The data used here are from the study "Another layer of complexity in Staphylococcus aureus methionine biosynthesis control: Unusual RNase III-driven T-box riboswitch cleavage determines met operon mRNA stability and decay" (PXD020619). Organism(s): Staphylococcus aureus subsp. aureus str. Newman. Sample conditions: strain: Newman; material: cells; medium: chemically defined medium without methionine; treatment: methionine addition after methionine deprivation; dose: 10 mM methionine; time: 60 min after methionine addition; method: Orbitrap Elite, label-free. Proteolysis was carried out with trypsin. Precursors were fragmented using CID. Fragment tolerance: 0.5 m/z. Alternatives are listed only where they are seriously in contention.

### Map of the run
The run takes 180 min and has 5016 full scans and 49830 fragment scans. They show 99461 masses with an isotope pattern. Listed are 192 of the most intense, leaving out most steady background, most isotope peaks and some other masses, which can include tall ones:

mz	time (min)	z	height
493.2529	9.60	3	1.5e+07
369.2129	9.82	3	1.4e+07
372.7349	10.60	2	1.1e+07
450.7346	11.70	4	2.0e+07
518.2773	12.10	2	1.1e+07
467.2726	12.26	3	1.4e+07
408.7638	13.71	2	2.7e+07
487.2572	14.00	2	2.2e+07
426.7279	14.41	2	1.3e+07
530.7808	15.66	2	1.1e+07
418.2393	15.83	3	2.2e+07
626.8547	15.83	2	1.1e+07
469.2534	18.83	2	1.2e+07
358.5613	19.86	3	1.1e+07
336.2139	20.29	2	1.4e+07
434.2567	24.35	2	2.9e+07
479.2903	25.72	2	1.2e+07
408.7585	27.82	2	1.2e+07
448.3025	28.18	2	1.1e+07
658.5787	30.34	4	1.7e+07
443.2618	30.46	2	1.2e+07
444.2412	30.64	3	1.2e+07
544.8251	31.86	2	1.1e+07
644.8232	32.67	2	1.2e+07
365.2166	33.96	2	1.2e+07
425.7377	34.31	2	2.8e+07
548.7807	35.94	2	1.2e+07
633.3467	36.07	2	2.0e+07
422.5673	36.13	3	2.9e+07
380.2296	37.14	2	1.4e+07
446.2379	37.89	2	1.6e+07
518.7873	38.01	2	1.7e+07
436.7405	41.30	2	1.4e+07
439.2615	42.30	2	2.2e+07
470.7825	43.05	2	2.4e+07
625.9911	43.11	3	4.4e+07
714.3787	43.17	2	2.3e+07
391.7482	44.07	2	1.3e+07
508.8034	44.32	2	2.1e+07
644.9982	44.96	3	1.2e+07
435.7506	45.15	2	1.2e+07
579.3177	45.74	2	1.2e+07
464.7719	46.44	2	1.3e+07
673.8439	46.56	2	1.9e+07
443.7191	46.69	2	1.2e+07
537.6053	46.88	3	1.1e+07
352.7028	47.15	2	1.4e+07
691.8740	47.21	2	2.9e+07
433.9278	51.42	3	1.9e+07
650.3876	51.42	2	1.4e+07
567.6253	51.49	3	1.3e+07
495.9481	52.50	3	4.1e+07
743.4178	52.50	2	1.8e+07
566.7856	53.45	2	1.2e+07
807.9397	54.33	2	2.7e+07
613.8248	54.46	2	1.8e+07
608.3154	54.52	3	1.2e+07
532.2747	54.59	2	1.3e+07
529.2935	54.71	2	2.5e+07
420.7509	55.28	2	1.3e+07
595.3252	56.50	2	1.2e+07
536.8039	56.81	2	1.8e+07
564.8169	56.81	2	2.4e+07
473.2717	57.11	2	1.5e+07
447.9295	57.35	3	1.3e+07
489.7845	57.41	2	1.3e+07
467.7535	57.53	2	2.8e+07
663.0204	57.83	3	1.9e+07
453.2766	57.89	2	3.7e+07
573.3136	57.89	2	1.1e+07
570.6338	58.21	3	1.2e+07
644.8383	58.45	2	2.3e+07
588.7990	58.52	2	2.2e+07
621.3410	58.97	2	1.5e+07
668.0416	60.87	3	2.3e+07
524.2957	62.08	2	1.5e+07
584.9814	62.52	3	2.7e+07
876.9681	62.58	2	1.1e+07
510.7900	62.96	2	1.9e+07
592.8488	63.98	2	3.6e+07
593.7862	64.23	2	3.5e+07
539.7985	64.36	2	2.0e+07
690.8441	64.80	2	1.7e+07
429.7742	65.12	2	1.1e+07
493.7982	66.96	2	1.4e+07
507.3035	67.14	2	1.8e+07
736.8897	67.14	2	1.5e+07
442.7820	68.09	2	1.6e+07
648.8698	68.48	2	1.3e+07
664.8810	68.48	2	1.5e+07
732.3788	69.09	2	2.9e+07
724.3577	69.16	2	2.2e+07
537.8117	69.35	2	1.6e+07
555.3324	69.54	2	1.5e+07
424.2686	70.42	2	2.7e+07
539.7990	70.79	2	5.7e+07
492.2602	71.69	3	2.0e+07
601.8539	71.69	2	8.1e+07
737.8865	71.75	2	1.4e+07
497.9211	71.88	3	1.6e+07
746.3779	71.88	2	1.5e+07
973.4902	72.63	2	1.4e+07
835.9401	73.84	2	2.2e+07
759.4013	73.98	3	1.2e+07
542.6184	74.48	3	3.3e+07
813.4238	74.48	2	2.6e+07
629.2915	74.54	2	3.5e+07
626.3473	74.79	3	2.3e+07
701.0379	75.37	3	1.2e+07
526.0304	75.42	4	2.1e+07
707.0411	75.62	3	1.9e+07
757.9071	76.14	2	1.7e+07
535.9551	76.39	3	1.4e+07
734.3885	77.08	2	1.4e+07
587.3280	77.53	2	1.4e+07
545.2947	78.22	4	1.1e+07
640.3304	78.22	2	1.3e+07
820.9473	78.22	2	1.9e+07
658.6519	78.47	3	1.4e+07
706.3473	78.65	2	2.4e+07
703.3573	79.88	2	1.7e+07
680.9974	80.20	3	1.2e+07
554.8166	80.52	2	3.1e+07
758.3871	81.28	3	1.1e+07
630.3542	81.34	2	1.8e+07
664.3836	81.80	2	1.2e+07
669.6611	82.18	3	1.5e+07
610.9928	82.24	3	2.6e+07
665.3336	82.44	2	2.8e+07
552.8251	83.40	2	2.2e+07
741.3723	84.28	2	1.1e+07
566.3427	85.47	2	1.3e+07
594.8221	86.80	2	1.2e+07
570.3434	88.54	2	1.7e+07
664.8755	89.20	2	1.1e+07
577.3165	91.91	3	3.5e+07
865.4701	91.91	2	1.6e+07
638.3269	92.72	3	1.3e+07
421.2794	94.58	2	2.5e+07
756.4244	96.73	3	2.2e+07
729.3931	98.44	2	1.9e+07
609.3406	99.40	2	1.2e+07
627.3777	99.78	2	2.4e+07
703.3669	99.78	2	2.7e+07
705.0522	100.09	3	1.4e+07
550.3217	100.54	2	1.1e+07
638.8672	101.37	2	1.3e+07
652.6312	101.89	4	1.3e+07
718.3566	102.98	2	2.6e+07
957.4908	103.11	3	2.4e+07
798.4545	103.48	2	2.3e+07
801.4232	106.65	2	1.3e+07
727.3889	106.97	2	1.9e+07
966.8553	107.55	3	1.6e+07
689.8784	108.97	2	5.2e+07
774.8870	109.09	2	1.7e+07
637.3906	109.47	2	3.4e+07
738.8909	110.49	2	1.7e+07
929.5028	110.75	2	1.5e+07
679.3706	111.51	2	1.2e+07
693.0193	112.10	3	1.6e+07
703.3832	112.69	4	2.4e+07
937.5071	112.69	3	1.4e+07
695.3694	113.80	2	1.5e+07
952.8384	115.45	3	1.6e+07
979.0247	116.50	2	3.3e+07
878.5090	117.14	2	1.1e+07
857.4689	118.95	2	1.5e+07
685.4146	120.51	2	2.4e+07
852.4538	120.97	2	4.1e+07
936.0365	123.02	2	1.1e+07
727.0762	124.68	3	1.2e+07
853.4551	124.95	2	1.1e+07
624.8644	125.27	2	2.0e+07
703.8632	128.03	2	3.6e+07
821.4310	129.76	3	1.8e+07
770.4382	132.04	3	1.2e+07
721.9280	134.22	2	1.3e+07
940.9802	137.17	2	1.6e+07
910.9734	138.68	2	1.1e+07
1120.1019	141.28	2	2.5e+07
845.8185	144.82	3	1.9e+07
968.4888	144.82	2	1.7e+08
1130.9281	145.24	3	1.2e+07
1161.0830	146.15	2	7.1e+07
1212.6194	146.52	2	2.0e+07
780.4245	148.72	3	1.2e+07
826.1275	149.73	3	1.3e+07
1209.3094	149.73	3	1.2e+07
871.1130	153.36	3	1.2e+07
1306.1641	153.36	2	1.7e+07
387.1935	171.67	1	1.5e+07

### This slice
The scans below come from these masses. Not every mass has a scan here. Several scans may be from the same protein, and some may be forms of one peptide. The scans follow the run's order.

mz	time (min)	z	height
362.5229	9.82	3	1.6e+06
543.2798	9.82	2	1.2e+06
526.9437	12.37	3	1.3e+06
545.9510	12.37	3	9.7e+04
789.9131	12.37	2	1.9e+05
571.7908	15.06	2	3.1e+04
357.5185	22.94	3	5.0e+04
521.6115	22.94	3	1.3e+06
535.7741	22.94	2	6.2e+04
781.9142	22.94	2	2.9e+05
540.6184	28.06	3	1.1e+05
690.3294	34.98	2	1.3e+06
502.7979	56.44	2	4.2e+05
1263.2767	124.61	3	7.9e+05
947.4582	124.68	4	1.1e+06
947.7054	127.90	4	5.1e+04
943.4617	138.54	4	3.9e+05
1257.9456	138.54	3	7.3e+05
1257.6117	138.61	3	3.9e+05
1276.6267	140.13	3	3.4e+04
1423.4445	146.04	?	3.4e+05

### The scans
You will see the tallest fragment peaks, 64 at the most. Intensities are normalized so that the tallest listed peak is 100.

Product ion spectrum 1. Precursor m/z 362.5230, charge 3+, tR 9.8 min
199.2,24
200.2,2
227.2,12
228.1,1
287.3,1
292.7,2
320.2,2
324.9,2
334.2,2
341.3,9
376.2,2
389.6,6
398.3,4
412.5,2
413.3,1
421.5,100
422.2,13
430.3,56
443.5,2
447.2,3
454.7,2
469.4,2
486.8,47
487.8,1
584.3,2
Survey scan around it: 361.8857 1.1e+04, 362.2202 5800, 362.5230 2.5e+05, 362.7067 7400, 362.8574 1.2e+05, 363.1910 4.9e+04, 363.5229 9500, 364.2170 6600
Marked peaks: y3 376.2; y4 447.2; y5(2+) 292.7; y7(2+) 430.3; y8(2+) 486.8; y8(3+) 324.9; b2 227.2; b5(2+) 320.2; a2 199.2
Shortlist:
1. LLQM[Oxidation]HANSR [confident]

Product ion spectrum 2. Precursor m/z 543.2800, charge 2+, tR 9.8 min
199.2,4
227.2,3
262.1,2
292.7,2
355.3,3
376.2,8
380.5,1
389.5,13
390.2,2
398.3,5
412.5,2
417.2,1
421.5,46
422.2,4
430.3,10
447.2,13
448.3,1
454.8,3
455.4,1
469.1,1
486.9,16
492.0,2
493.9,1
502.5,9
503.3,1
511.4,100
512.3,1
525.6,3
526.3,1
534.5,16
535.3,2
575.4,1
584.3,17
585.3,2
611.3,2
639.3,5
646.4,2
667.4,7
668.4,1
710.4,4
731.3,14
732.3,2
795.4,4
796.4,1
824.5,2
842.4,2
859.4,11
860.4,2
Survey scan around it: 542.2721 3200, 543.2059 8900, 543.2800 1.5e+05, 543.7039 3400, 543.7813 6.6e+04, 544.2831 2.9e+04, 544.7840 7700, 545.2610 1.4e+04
Same neutral mass as scan 1, at another charge and at about the same time. Recurring here: scan 1's b2, y3, y4 and y8(2+).
Marked peaks: y2 262.1; y3 376.2; y4 447.2; y5 584.3; y6 731.3; y7 859.4; y8(2+) 486.9; b2 227.2; b3 355.3; b4 502.5; b5 639.3; b6 710.4; b7 824.5; y7-H2O(2+) 421.5; a2 199.2; y7(2+) or y4-NH3 430.3; precursor-H2O(2+) 534.5; y4 isotope 448.3; b4 isotope 503.3; y5 isotope 585.3; y6 isotope 732.3; y7 isotope 860.4
Shortlist:
1. LLQM[Oxidation]HANSR [confident]

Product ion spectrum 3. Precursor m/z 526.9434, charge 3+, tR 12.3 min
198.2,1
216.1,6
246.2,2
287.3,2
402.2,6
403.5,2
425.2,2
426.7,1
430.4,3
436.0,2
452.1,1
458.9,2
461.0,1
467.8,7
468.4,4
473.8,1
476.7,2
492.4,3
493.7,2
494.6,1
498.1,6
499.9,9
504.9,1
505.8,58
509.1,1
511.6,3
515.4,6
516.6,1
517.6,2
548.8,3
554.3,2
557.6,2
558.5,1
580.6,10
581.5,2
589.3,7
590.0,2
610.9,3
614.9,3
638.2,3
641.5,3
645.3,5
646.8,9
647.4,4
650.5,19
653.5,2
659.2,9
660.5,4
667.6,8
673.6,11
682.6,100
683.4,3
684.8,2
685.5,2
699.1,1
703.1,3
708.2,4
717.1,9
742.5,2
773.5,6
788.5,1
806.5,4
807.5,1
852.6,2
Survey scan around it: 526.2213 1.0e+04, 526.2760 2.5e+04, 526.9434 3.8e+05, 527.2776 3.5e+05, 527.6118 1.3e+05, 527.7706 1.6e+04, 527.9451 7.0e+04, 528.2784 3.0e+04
Marked peaks: y4 430.4; y7 806.5; y8(2+) 467.8; y10(2+) 589.3; y11(2+) 646.8; y12(2+) 682.6; b2 216.1; b4 402.2; b6 645.3; b7 773.5; b11(2+) 610.9; b12(2+) 667.6; b13(2+) 717.1; y6-H2O 641.5; y12-H2O(2+) 673.6; y10-H2O(2+) or y10-NH3(2+) 580.6; y6 or b12-NH3(2+) 659.2; y7 isotope 807.5
Shortlist:
1. SKADQDKM[Oxidation]TQALVK [confident]

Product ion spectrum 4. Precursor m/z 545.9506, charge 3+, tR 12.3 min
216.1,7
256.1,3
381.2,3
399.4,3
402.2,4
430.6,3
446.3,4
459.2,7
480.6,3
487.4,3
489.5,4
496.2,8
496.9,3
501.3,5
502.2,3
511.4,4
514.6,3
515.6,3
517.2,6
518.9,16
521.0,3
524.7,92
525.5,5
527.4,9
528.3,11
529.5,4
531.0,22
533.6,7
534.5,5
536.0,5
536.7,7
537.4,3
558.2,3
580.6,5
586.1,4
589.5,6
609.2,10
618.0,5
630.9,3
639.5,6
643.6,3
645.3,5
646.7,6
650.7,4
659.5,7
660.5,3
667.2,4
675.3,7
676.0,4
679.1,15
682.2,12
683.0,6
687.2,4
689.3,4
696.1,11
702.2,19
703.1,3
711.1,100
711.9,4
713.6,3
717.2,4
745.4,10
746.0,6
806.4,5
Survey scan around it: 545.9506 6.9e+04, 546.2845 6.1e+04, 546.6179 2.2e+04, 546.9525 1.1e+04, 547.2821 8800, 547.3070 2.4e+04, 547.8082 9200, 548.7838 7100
Marked peaks: y6 659.5; y7 806.4; y8(2+) 496.2; y12(2+) 711.1; b2 216.1; b4 402.2; b6 645.3; b12(2+) 696.1; b13(2+) 745.4; b9-H2O(2+) 531.0; y10-H2O(2+) or y10-NH3(2+) 609.2; y12-H2O(2+) or y12-NH3(2+) 702.2; y6 isotope 660.5
Shortlist:
1. SKADQDK[Carbamidomethyl]M[Oxidation]TQALVK [doubtful]
2. [Carbamidomethyl]-SKADQDKM[Oxidation]TQALVK [doubtful]
3. SKAD[Carbamidomethyl]QDKM[Oxidation]TQALVK [doubtful]
The fragments leave the site open.

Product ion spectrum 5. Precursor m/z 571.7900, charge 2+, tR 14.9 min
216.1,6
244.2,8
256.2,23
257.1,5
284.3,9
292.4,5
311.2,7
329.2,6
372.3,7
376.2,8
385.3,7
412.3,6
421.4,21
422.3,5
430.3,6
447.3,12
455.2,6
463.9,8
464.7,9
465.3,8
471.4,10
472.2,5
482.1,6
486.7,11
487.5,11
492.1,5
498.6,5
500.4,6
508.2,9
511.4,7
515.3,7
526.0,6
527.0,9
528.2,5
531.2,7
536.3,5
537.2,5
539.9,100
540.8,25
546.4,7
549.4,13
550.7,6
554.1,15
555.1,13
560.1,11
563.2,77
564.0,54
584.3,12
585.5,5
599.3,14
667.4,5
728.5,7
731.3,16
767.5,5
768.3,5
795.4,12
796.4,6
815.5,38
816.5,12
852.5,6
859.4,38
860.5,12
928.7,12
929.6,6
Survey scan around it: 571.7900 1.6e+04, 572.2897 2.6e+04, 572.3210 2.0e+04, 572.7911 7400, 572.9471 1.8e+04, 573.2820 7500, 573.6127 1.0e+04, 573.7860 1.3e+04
Relative to scan 1, this peptide measures about 57.02 Da heavier. The peaks in common include scan 1's y3, y4 and y8(2+). Moved by the same mass: scan 1's b2 to 284.3.
Marked peaks: y3 376.2; y4 447.3; y5 584.3; y6 731.3; y7 859.4; y8(2+) 486.7; b2 284.3; b3 412.3; b6 767.5; y2-H2O 244.2; a2 256.2; precursor-H2O(2+) 563.2; y5 isotope 585.5; y7 isotope 860.5
Shortlist:
1. [Carbamidomethyl]-LLQM[Oxidation]HANSR [tentative]

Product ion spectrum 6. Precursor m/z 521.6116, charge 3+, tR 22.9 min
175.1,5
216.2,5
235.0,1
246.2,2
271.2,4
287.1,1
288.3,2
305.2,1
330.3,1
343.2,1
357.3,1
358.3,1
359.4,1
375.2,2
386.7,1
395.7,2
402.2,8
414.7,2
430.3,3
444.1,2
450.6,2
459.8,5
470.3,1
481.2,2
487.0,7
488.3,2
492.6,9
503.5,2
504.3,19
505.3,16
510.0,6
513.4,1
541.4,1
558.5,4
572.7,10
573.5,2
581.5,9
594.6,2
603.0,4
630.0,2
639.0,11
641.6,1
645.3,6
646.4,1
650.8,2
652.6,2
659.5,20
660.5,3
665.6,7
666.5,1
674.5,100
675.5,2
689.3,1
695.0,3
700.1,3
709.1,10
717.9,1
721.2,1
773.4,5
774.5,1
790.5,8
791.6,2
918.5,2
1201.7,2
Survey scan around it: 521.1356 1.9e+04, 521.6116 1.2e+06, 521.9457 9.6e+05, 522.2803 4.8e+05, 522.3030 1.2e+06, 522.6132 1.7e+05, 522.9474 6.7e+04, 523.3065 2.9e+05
Compared with scan 3, the neutral mass is about 16.00 Da lighter. Shared peaks include scan 3's b2, b4, b6, b7 and y4. Shifted by that mass, divided by the ion's charge: that scan's b11(2+) to 603.0, b13(2+) to 709.1, y7 to 790.5, y8(2+) to 459.8, y10(2+) to 581.5.
Marked peaks: y4 430.3; y5 558.5; y6 659.5; y7 790.5; y8(2+) 459.8; y10(2+) 581.5; y11(2+) 639.0; y12(2+) 674.5; y13(3+) 492.6; b2 216.2; b4 402.2; b6 645.3; b7 773.4; b11(2+) 603.0; b13(2+) 709.1; y12-H2O(2+) 665.6; y10-H2O(2+) or y10-NH3(2+) 572.7; b6 isotope 646.4; y6 isotope 660.5; b7 isotope 774.5; y7 isotope 791.6
Shortlist:
1. SKADQDKMTQALVK [confident]

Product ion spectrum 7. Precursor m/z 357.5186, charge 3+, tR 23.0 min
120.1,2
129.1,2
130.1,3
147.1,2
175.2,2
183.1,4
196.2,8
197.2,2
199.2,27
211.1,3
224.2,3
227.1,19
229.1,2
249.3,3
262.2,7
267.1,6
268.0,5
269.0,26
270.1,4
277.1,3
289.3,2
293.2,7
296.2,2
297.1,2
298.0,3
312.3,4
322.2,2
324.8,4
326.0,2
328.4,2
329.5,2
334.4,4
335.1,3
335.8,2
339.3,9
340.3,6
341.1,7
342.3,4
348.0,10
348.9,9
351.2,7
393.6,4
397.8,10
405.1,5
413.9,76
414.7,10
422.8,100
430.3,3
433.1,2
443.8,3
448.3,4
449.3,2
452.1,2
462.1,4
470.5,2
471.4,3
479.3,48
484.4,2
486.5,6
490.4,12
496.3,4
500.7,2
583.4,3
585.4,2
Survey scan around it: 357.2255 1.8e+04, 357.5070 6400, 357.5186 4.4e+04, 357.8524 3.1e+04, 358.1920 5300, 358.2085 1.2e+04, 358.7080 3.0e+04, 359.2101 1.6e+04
Compared with scan 2, the neutral mass is about 15.01 Da lighter. Recurring here: scan 2's b2 and y2. Shifted by that mass, divided by the ion's charge: that scan's y8(2+) to 479.3.
Marked peaks: y2 262.2; y4 448.3; y7(2+) 422.8; y8(2+) 479.3; b2 227.1; b6(2+) 348.0; y7-H2O(2+) 413.9; a2 199.2
Shortlist:
1. LLQMHAN[Deamidated]SR [fairly confident]

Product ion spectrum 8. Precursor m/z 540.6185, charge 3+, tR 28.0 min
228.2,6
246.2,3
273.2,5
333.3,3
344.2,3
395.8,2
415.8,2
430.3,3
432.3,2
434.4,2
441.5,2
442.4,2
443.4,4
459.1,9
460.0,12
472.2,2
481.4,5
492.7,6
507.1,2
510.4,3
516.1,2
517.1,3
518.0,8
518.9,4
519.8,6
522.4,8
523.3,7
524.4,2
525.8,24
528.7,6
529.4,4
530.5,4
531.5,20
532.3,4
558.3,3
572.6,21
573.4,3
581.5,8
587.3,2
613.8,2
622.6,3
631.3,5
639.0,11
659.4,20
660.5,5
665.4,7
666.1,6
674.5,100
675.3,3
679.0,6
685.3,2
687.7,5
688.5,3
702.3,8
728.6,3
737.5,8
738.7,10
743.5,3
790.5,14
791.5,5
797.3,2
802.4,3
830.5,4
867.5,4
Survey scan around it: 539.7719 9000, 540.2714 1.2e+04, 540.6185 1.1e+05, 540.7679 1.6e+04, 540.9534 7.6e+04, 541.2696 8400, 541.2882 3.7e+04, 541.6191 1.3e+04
Compared with scan 6, this peptide measures about 57.02 Da heavier. Shared peaks include scan 6's y4, y5, y6, y7, y8(2+), y10(2+), y11(2+) and y12(2+). Moved by the same mass: scan 6's b2 to 273.2, b6 to 702.3, b7 to 830.5.
Marked peaks: y2 246.2; y4 430.3; y5 558.3; y6 659.4; y7 790.5; y8(2+) 460.0; y10(2+) 581.5; y11(2+) 639.0; y12(2+) 674.5; y13(2+) 738.7; b2 273.2; b3 344.2; b6 702.3; b7 830.5; y10-H2O(2+) 572.6; b4 or b12(3+) 459.1; y6 isotope 660.5; y7 isotope 791.5
Shortlist:
1. [Carbamidomethyl]-SKADQDKMTQALVK [leaning]
2. SK[Carbamidomethyl]ADQDKMTQALVK [doubtful]
The fragments leave the site open.

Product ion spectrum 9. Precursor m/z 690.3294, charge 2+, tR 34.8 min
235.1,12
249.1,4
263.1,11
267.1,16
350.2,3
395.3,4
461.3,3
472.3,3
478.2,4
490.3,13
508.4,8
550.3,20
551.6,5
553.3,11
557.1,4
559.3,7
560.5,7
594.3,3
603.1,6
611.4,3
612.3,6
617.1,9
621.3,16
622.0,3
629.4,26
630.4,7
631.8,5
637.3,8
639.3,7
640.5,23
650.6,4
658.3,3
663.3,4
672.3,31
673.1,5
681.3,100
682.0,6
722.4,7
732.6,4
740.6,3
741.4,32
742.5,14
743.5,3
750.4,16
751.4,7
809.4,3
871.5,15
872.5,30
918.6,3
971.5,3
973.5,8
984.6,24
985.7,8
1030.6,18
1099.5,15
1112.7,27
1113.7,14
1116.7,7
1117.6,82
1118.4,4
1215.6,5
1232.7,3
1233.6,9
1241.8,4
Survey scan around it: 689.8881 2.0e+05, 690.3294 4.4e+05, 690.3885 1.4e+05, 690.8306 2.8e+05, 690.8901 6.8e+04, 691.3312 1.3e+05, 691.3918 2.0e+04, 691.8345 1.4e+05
Marked peaks: y5 553.3; y6 640.5; y7 741.4; y8 872.5; y9 973.5; y10 1030.6; y11 1117.6; y11(2+) 559.3; b2 263.1; b3 350.2; b5 508.4; b6 639.3; b10 971.5; b12 1233.6; y11-H2O 1099.5; y11-H2O(2+) 550.3; b5-H2O 490.3; b6-H2O 621.3; b7-H2O 722.4; b8-H2O 809.4; b12-H2O 1215.6; a2 235.1; a6 611.4; precursor-H2O(2+) 681.3; y7 isotope 742.5; y11 isotope 1118.4
Shortlist:
1. VYSGTMTSGSYVK [confident]

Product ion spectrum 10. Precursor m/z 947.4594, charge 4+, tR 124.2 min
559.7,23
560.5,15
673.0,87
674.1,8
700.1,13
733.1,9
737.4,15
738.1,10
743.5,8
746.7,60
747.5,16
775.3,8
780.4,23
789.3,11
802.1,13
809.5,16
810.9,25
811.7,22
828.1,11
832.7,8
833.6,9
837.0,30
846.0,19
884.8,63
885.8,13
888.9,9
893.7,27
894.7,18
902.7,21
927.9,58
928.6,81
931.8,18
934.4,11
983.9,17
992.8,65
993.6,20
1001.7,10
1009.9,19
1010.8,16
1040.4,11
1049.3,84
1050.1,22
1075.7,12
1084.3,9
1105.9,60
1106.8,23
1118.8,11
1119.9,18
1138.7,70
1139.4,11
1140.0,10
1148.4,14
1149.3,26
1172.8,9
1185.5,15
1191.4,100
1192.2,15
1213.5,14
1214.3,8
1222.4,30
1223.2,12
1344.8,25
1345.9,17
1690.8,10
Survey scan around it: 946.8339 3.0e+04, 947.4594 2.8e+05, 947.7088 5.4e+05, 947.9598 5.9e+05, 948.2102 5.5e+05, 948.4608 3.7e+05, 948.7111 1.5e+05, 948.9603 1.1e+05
Marked peaks: y7 809.5; y10 1118.8; y12 1344.8; y12(2+) 673.0; y13(2+) 746.7; y15(2+) 884.8; y16(2+) 927.9; y17(2+) 992.8; y18(2+) 1049.3; y20(3+) 775.3; y32(3+) 1191.4; b14(2+) 733.1; b15(2+) 789.3; b16 1690.8; b16(2+) 846.0; b17(2+) 902.7; b20(2+) 1084.3; b21(2+) 1148.4; b22(2+) 1222.4; b33(3+) 1214.3; b19-H2O(2+) 1001.7; y19(2+) or b30(3+) 1105.9; y12 isotope 1345.9
Shortlist:
1. DTGTGDTLC[Carbamidomethyl]GEKNDIILESM[Oxidation]EFPEPVIHLSVEPK [confident]

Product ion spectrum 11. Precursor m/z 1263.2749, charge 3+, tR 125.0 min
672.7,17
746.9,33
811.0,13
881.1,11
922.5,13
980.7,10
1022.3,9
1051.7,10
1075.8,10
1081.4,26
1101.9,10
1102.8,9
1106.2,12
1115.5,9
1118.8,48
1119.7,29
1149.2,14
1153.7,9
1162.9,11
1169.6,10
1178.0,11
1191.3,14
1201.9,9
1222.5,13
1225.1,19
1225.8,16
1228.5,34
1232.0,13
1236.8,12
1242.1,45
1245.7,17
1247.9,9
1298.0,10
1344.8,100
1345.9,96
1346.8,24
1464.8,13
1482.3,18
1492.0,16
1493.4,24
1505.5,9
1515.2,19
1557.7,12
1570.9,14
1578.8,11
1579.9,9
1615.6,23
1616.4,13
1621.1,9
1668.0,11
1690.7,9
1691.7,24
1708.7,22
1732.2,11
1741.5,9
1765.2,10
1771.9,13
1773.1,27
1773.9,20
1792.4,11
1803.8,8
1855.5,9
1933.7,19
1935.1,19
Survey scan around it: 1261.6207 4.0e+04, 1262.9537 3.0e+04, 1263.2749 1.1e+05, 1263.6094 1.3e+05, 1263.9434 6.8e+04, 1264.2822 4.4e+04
Marked peaks: y8 922.5; y10 1118.8; y11 1247.9; y12 1344.8; y13 1492.0; y13(2+) 746.9; y32(3+) 1191.3; b14 1464.8; b17 1803.8; b22(2+) 1222.5; y14 or y28(2+) 1621.1; y10 isotope 1119.7; y12 isotope 1345.9
Shortlist:
1. DTGTGDTLC[Carbamidomethyl]GEKNDIILESM[Oxidation]EFPEPVIHLSVEPK picked at isotope +1 [doubtful]
2. DTGTGDTLC[Carbamidomethyl]GEKN[Deamidated]DIILESM[Oxidation]EFPEPVIHLSVEPK [doubtful]
The extra dalton could be deamidation or an isotope peak.

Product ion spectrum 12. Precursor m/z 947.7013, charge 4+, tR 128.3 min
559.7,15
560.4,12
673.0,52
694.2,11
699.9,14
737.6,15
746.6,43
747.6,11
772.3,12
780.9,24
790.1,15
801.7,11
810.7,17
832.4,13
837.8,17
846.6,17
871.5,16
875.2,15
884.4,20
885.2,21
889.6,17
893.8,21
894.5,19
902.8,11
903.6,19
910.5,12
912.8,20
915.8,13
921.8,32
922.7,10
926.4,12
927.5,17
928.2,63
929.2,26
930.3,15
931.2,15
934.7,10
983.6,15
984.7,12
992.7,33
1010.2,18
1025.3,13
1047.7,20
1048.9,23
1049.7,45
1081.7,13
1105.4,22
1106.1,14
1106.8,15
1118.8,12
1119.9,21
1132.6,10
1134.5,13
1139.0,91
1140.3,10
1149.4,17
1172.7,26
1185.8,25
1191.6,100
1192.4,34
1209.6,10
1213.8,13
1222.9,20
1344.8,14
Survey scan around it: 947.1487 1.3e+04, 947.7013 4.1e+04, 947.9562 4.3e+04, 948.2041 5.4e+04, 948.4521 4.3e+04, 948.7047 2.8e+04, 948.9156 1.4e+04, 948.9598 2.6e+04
Compared with scan 10, this peptide measures about 0.97 Da heavier. Shared peaks include that scan's y10, y12, y12(2+), y13(2+), y16(2+), y17(2+), y18(2+) and y32(3+).
Marked peaks: y10 1118.8; y12 1344.8; y12(2+) 673.0; y13(2+) 746.6; y16(2+) 928.2; y17(2+) 992.7; y18(2+) 1048.9; y30(3+) 1139.0; y32(3+) 1191.6; b16(2+) 846.6; b22(2+) 1222.9
Shortlist:
1. DTGTGDTLC[Carbamidomethyl]GEKN[Deamidated]DIILESM[Oxidation]EFPEPVIHLSVEPK [leaning]

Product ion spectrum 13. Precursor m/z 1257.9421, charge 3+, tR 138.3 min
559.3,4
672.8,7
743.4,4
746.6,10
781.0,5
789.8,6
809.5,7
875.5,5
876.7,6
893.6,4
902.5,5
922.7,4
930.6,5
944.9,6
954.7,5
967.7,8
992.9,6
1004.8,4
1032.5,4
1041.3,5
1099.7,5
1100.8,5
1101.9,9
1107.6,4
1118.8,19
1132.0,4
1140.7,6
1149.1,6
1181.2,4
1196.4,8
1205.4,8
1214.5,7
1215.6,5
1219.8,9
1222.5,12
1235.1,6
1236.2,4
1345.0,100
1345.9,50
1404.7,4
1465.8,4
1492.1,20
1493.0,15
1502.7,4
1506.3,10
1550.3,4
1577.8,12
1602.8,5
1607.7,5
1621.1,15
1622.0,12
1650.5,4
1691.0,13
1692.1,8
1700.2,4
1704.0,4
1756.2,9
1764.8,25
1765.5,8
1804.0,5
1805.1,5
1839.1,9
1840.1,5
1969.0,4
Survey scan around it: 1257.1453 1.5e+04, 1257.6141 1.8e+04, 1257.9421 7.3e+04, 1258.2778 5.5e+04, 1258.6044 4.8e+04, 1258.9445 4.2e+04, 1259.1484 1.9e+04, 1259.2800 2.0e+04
Marked peaks: y5 559.3; y7 809.5; y8 922.7; y10 1118.8; y12 1345.0; y13 1492.1; y13(2+) 746.6; y14 1621.1; y15(2+) 876.7; y16 1839.1; y18(2+) 1041.3; y26(2+) 1506.3; y33(3+) 1219.8; b11 1107.6; b14 1465.8; b18(2+) 967.7; b29(2+) 1607.7; b32(2+) 1764.8; y10-H2O 1100.8; y10-NH3 1101.9; b8-H2O 743.4; b32-H2O(2+) 1756.2; a9 893.6; y12 isotope 1345.9; y13 isotope 1493.0; y14 isotope 1622.0; y16 isotope 1840.1
Shortlist:
1. DTGTGDTLC[Carbamidomethyl]GEKN[Deamidated]DIILESMEFPEPVIHLSVEPK [doubtful]
2. DTGTGDTLC[Carbamidomethyl]GEKNDIILESMEFPEPVIHLSVEPK picked at isotope +1 [doubtful]
The extra dalton could be deamidation or an isotope peak.

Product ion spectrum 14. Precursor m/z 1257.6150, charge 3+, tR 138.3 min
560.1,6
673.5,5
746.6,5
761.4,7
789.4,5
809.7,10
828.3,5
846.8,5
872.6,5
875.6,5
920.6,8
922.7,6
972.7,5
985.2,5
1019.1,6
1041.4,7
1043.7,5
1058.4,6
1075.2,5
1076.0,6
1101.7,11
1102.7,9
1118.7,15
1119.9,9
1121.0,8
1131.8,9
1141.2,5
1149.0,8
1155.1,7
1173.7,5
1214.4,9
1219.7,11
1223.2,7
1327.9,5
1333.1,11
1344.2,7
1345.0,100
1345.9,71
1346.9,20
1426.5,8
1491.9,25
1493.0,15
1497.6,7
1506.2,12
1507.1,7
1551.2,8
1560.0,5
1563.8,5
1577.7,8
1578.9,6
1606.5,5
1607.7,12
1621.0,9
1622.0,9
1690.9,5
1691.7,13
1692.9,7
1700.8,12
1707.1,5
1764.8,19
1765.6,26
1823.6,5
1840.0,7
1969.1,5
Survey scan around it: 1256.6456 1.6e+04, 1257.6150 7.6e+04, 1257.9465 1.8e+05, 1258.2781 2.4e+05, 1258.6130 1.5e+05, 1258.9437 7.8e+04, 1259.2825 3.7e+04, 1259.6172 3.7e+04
Relative to scan 10, the neutral mass is about 15.99 Da lighter. The peaks in common include that scan's b15(2+), b16, y7, y10, y12 and y13(2+). Shifted by that mass, divided by the ion's charge: scan 10's b22(2+) to 1214.4, y18(2+) to 1041.4.
Marked peaks: y7 809.7; y8 922.7; y10 1118.7; y10(2+) 560.1; y12 1345.0; y13 1491.9; y13(2+) 746.6; y14 1621.0; y18(2+) 1041.4; y23(2+) 1333.1; y26(2+) 1506.2; y33(3+) 1219.7; b8 761.4; b15 1577.7; b15(2+) 789.4; b16 1690.9; b22(2+) 1214.4; b32(2+) 1764.8; y10-NH3 1101.7; b21-H2O(2+) 1131.8; b31-NH3(2+) 1691.7; y10-NH3 isotope 1102.7; y10 isotope 1119.9; y12 isotope 1345.9; y13 isotope 1493.0; y14 isotope 1622.0
Shortlist:
1. DTGTGDTLC[Carbamidomethyl]GEKNDIILESMEFPEPVIHLSVEPK [fairly confident]

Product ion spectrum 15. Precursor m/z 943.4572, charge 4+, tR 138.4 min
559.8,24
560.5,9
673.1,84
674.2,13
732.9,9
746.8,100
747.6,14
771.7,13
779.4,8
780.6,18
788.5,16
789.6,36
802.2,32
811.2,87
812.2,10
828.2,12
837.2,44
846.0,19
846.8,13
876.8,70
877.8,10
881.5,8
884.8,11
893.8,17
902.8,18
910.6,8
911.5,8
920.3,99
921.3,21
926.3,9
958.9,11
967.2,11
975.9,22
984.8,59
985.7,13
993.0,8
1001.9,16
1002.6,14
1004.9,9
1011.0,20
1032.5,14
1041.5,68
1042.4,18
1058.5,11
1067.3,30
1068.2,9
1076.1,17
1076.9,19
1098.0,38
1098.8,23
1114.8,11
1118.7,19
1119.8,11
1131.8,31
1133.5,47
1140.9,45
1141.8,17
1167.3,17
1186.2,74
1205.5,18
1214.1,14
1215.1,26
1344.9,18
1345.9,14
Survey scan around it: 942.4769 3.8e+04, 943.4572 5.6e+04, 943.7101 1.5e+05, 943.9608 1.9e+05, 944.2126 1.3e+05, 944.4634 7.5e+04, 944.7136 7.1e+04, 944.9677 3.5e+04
Same neutral mass as scan 14, in a different charge state and at about the same time. Recurring here: that scan's b15(2+), b22(2+), y10, y12, y13(2+) and y18(2+).
Marked peaks: y10 1118.7; y12 1344.9; y12(2+) 673.1; y13(2+) 746.8; y14(2+) 811.2; y15(2+) 876.8; y16(2+) 920.3; y17(2+) 984.8; y18(2+) 1041.5; y19(2+) 1098.0; b14(2+) 732.9; b15(2+) 789.6; b16(2+) 846.0; b17(2+) 902.8; b18(2+) 967.2; b20(2+) 1076.1; b21(2+) 1140.9; b22(2+) 1214.1; b21-H2O(2+) 1131.8; y10 isotope 1119.8; y12 isotope 1345.9
Shortlist:
1. DTGTGDTLC[Carbamidomethyl]GEKNDIILESMEFPEPVIHLSVEPK [fairly confident]

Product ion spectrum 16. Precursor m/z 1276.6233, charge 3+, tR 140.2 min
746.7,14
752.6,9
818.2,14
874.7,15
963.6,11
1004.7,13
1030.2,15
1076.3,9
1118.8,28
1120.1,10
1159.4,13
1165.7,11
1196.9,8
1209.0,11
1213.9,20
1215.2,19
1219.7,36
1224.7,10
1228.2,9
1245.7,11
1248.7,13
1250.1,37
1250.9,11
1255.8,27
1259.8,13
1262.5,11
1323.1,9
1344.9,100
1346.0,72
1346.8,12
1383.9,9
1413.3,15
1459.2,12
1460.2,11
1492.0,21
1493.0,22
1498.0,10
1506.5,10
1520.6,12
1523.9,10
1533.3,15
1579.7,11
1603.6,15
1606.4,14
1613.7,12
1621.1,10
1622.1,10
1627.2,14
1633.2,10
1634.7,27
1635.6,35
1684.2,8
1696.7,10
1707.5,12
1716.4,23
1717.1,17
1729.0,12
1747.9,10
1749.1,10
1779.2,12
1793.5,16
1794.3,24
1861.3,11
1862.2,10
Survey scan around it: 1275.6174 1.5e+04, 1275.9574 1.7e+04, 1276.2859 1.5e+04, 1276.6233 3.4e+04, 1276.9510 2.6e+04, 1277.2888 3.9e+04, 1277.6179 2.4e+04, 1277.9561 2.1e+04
Marked peaks: none
Shortlist: no reliable match

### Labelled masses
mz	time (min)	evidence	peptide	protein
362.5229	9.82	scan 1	LLQM[Oxidation]HANSR	fusA
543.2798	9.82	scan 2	LLQM[Oxidation]HANSR	fusA
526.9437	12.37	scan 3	SKADQDKM[Oxidation]TQALVK	fusA
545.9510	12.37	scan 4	SKADQDK[Carbamidomethyl]M[Oxidation]TQALVK (only a guess)	fusA, if the peptide is right
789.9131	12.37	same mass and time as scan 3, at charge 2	SKADQDKM[Oxidation]TQALVK	fusA
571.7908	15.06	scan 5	[Carbamidomethyl]-LLQM[Oxidation]HANSR (uncertain)	fusA, if the peptide is right
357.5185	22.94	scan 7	LLQMHAN[Deamidated]SR	fusA
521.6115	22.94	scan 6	SKADQDKMTQALVK	fusA
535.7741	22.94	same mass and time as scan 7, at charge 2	LLQMHAN[Deamidated]SR	fusA
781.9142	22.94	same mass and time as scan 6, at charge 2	SKADQDKMTQALVK	fusA
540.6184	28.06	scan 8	[Carbamidomethyl]-SKADQDKMTQALVK (site uncertain)	fusA
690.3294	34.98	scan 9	VYSGTMTSGSYVK	fusA
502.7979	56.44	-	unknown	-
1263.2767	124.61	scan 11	DTGTGDTLC[Carbamidomethyl]GEKNDIILESM[Oxidation]EFPEPVIHLSVEPK picked at isotope +1 (only a guess)	fusA, if the peptide is right
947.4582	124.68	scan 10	DTGTGDTLC[Carbamidomethyl]GEKNDIILESM[Oxidation]EFPEPVIHLSVEPK	fusA
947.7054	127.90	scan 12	DTGTGDTLC[Carbamidomethyl]GEKN[Deamidated]DIILESM[Oxidation]EFPEPVIHLSVEPK (uncertain)	fusA, if the peptide is right
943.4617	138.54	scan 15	DTGTGDTLC[Carbamidomethyl]GEKNDIILESMEFPEPVIHLSVEPK	fusA
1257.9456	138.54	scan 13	DTGTGDTLC[Carbamidomethyl]GEKN[Deamidated]DIILESMEFPEPVIHLSVEPK (only a guess)	fusA, if the peptide is right
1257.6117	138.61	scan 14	DTGTGDTLC[Carbamidomethyl]GEKNDIILESMEFPEPVIHLSVEPK	fusA
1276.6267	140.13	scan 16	unknown	-
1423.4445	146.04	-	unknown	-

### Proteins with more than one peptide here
- Scans 1, 2, 3, 6, 7, 8, 9, 10, 14 and 15: 4 peptides of Elongation factor G (fusA, P68790). These scans cover residues 330-342, 355-363 and 382-429 of its 693 residues. Scans 4, 5, 11, 12 and 13 may belong here too.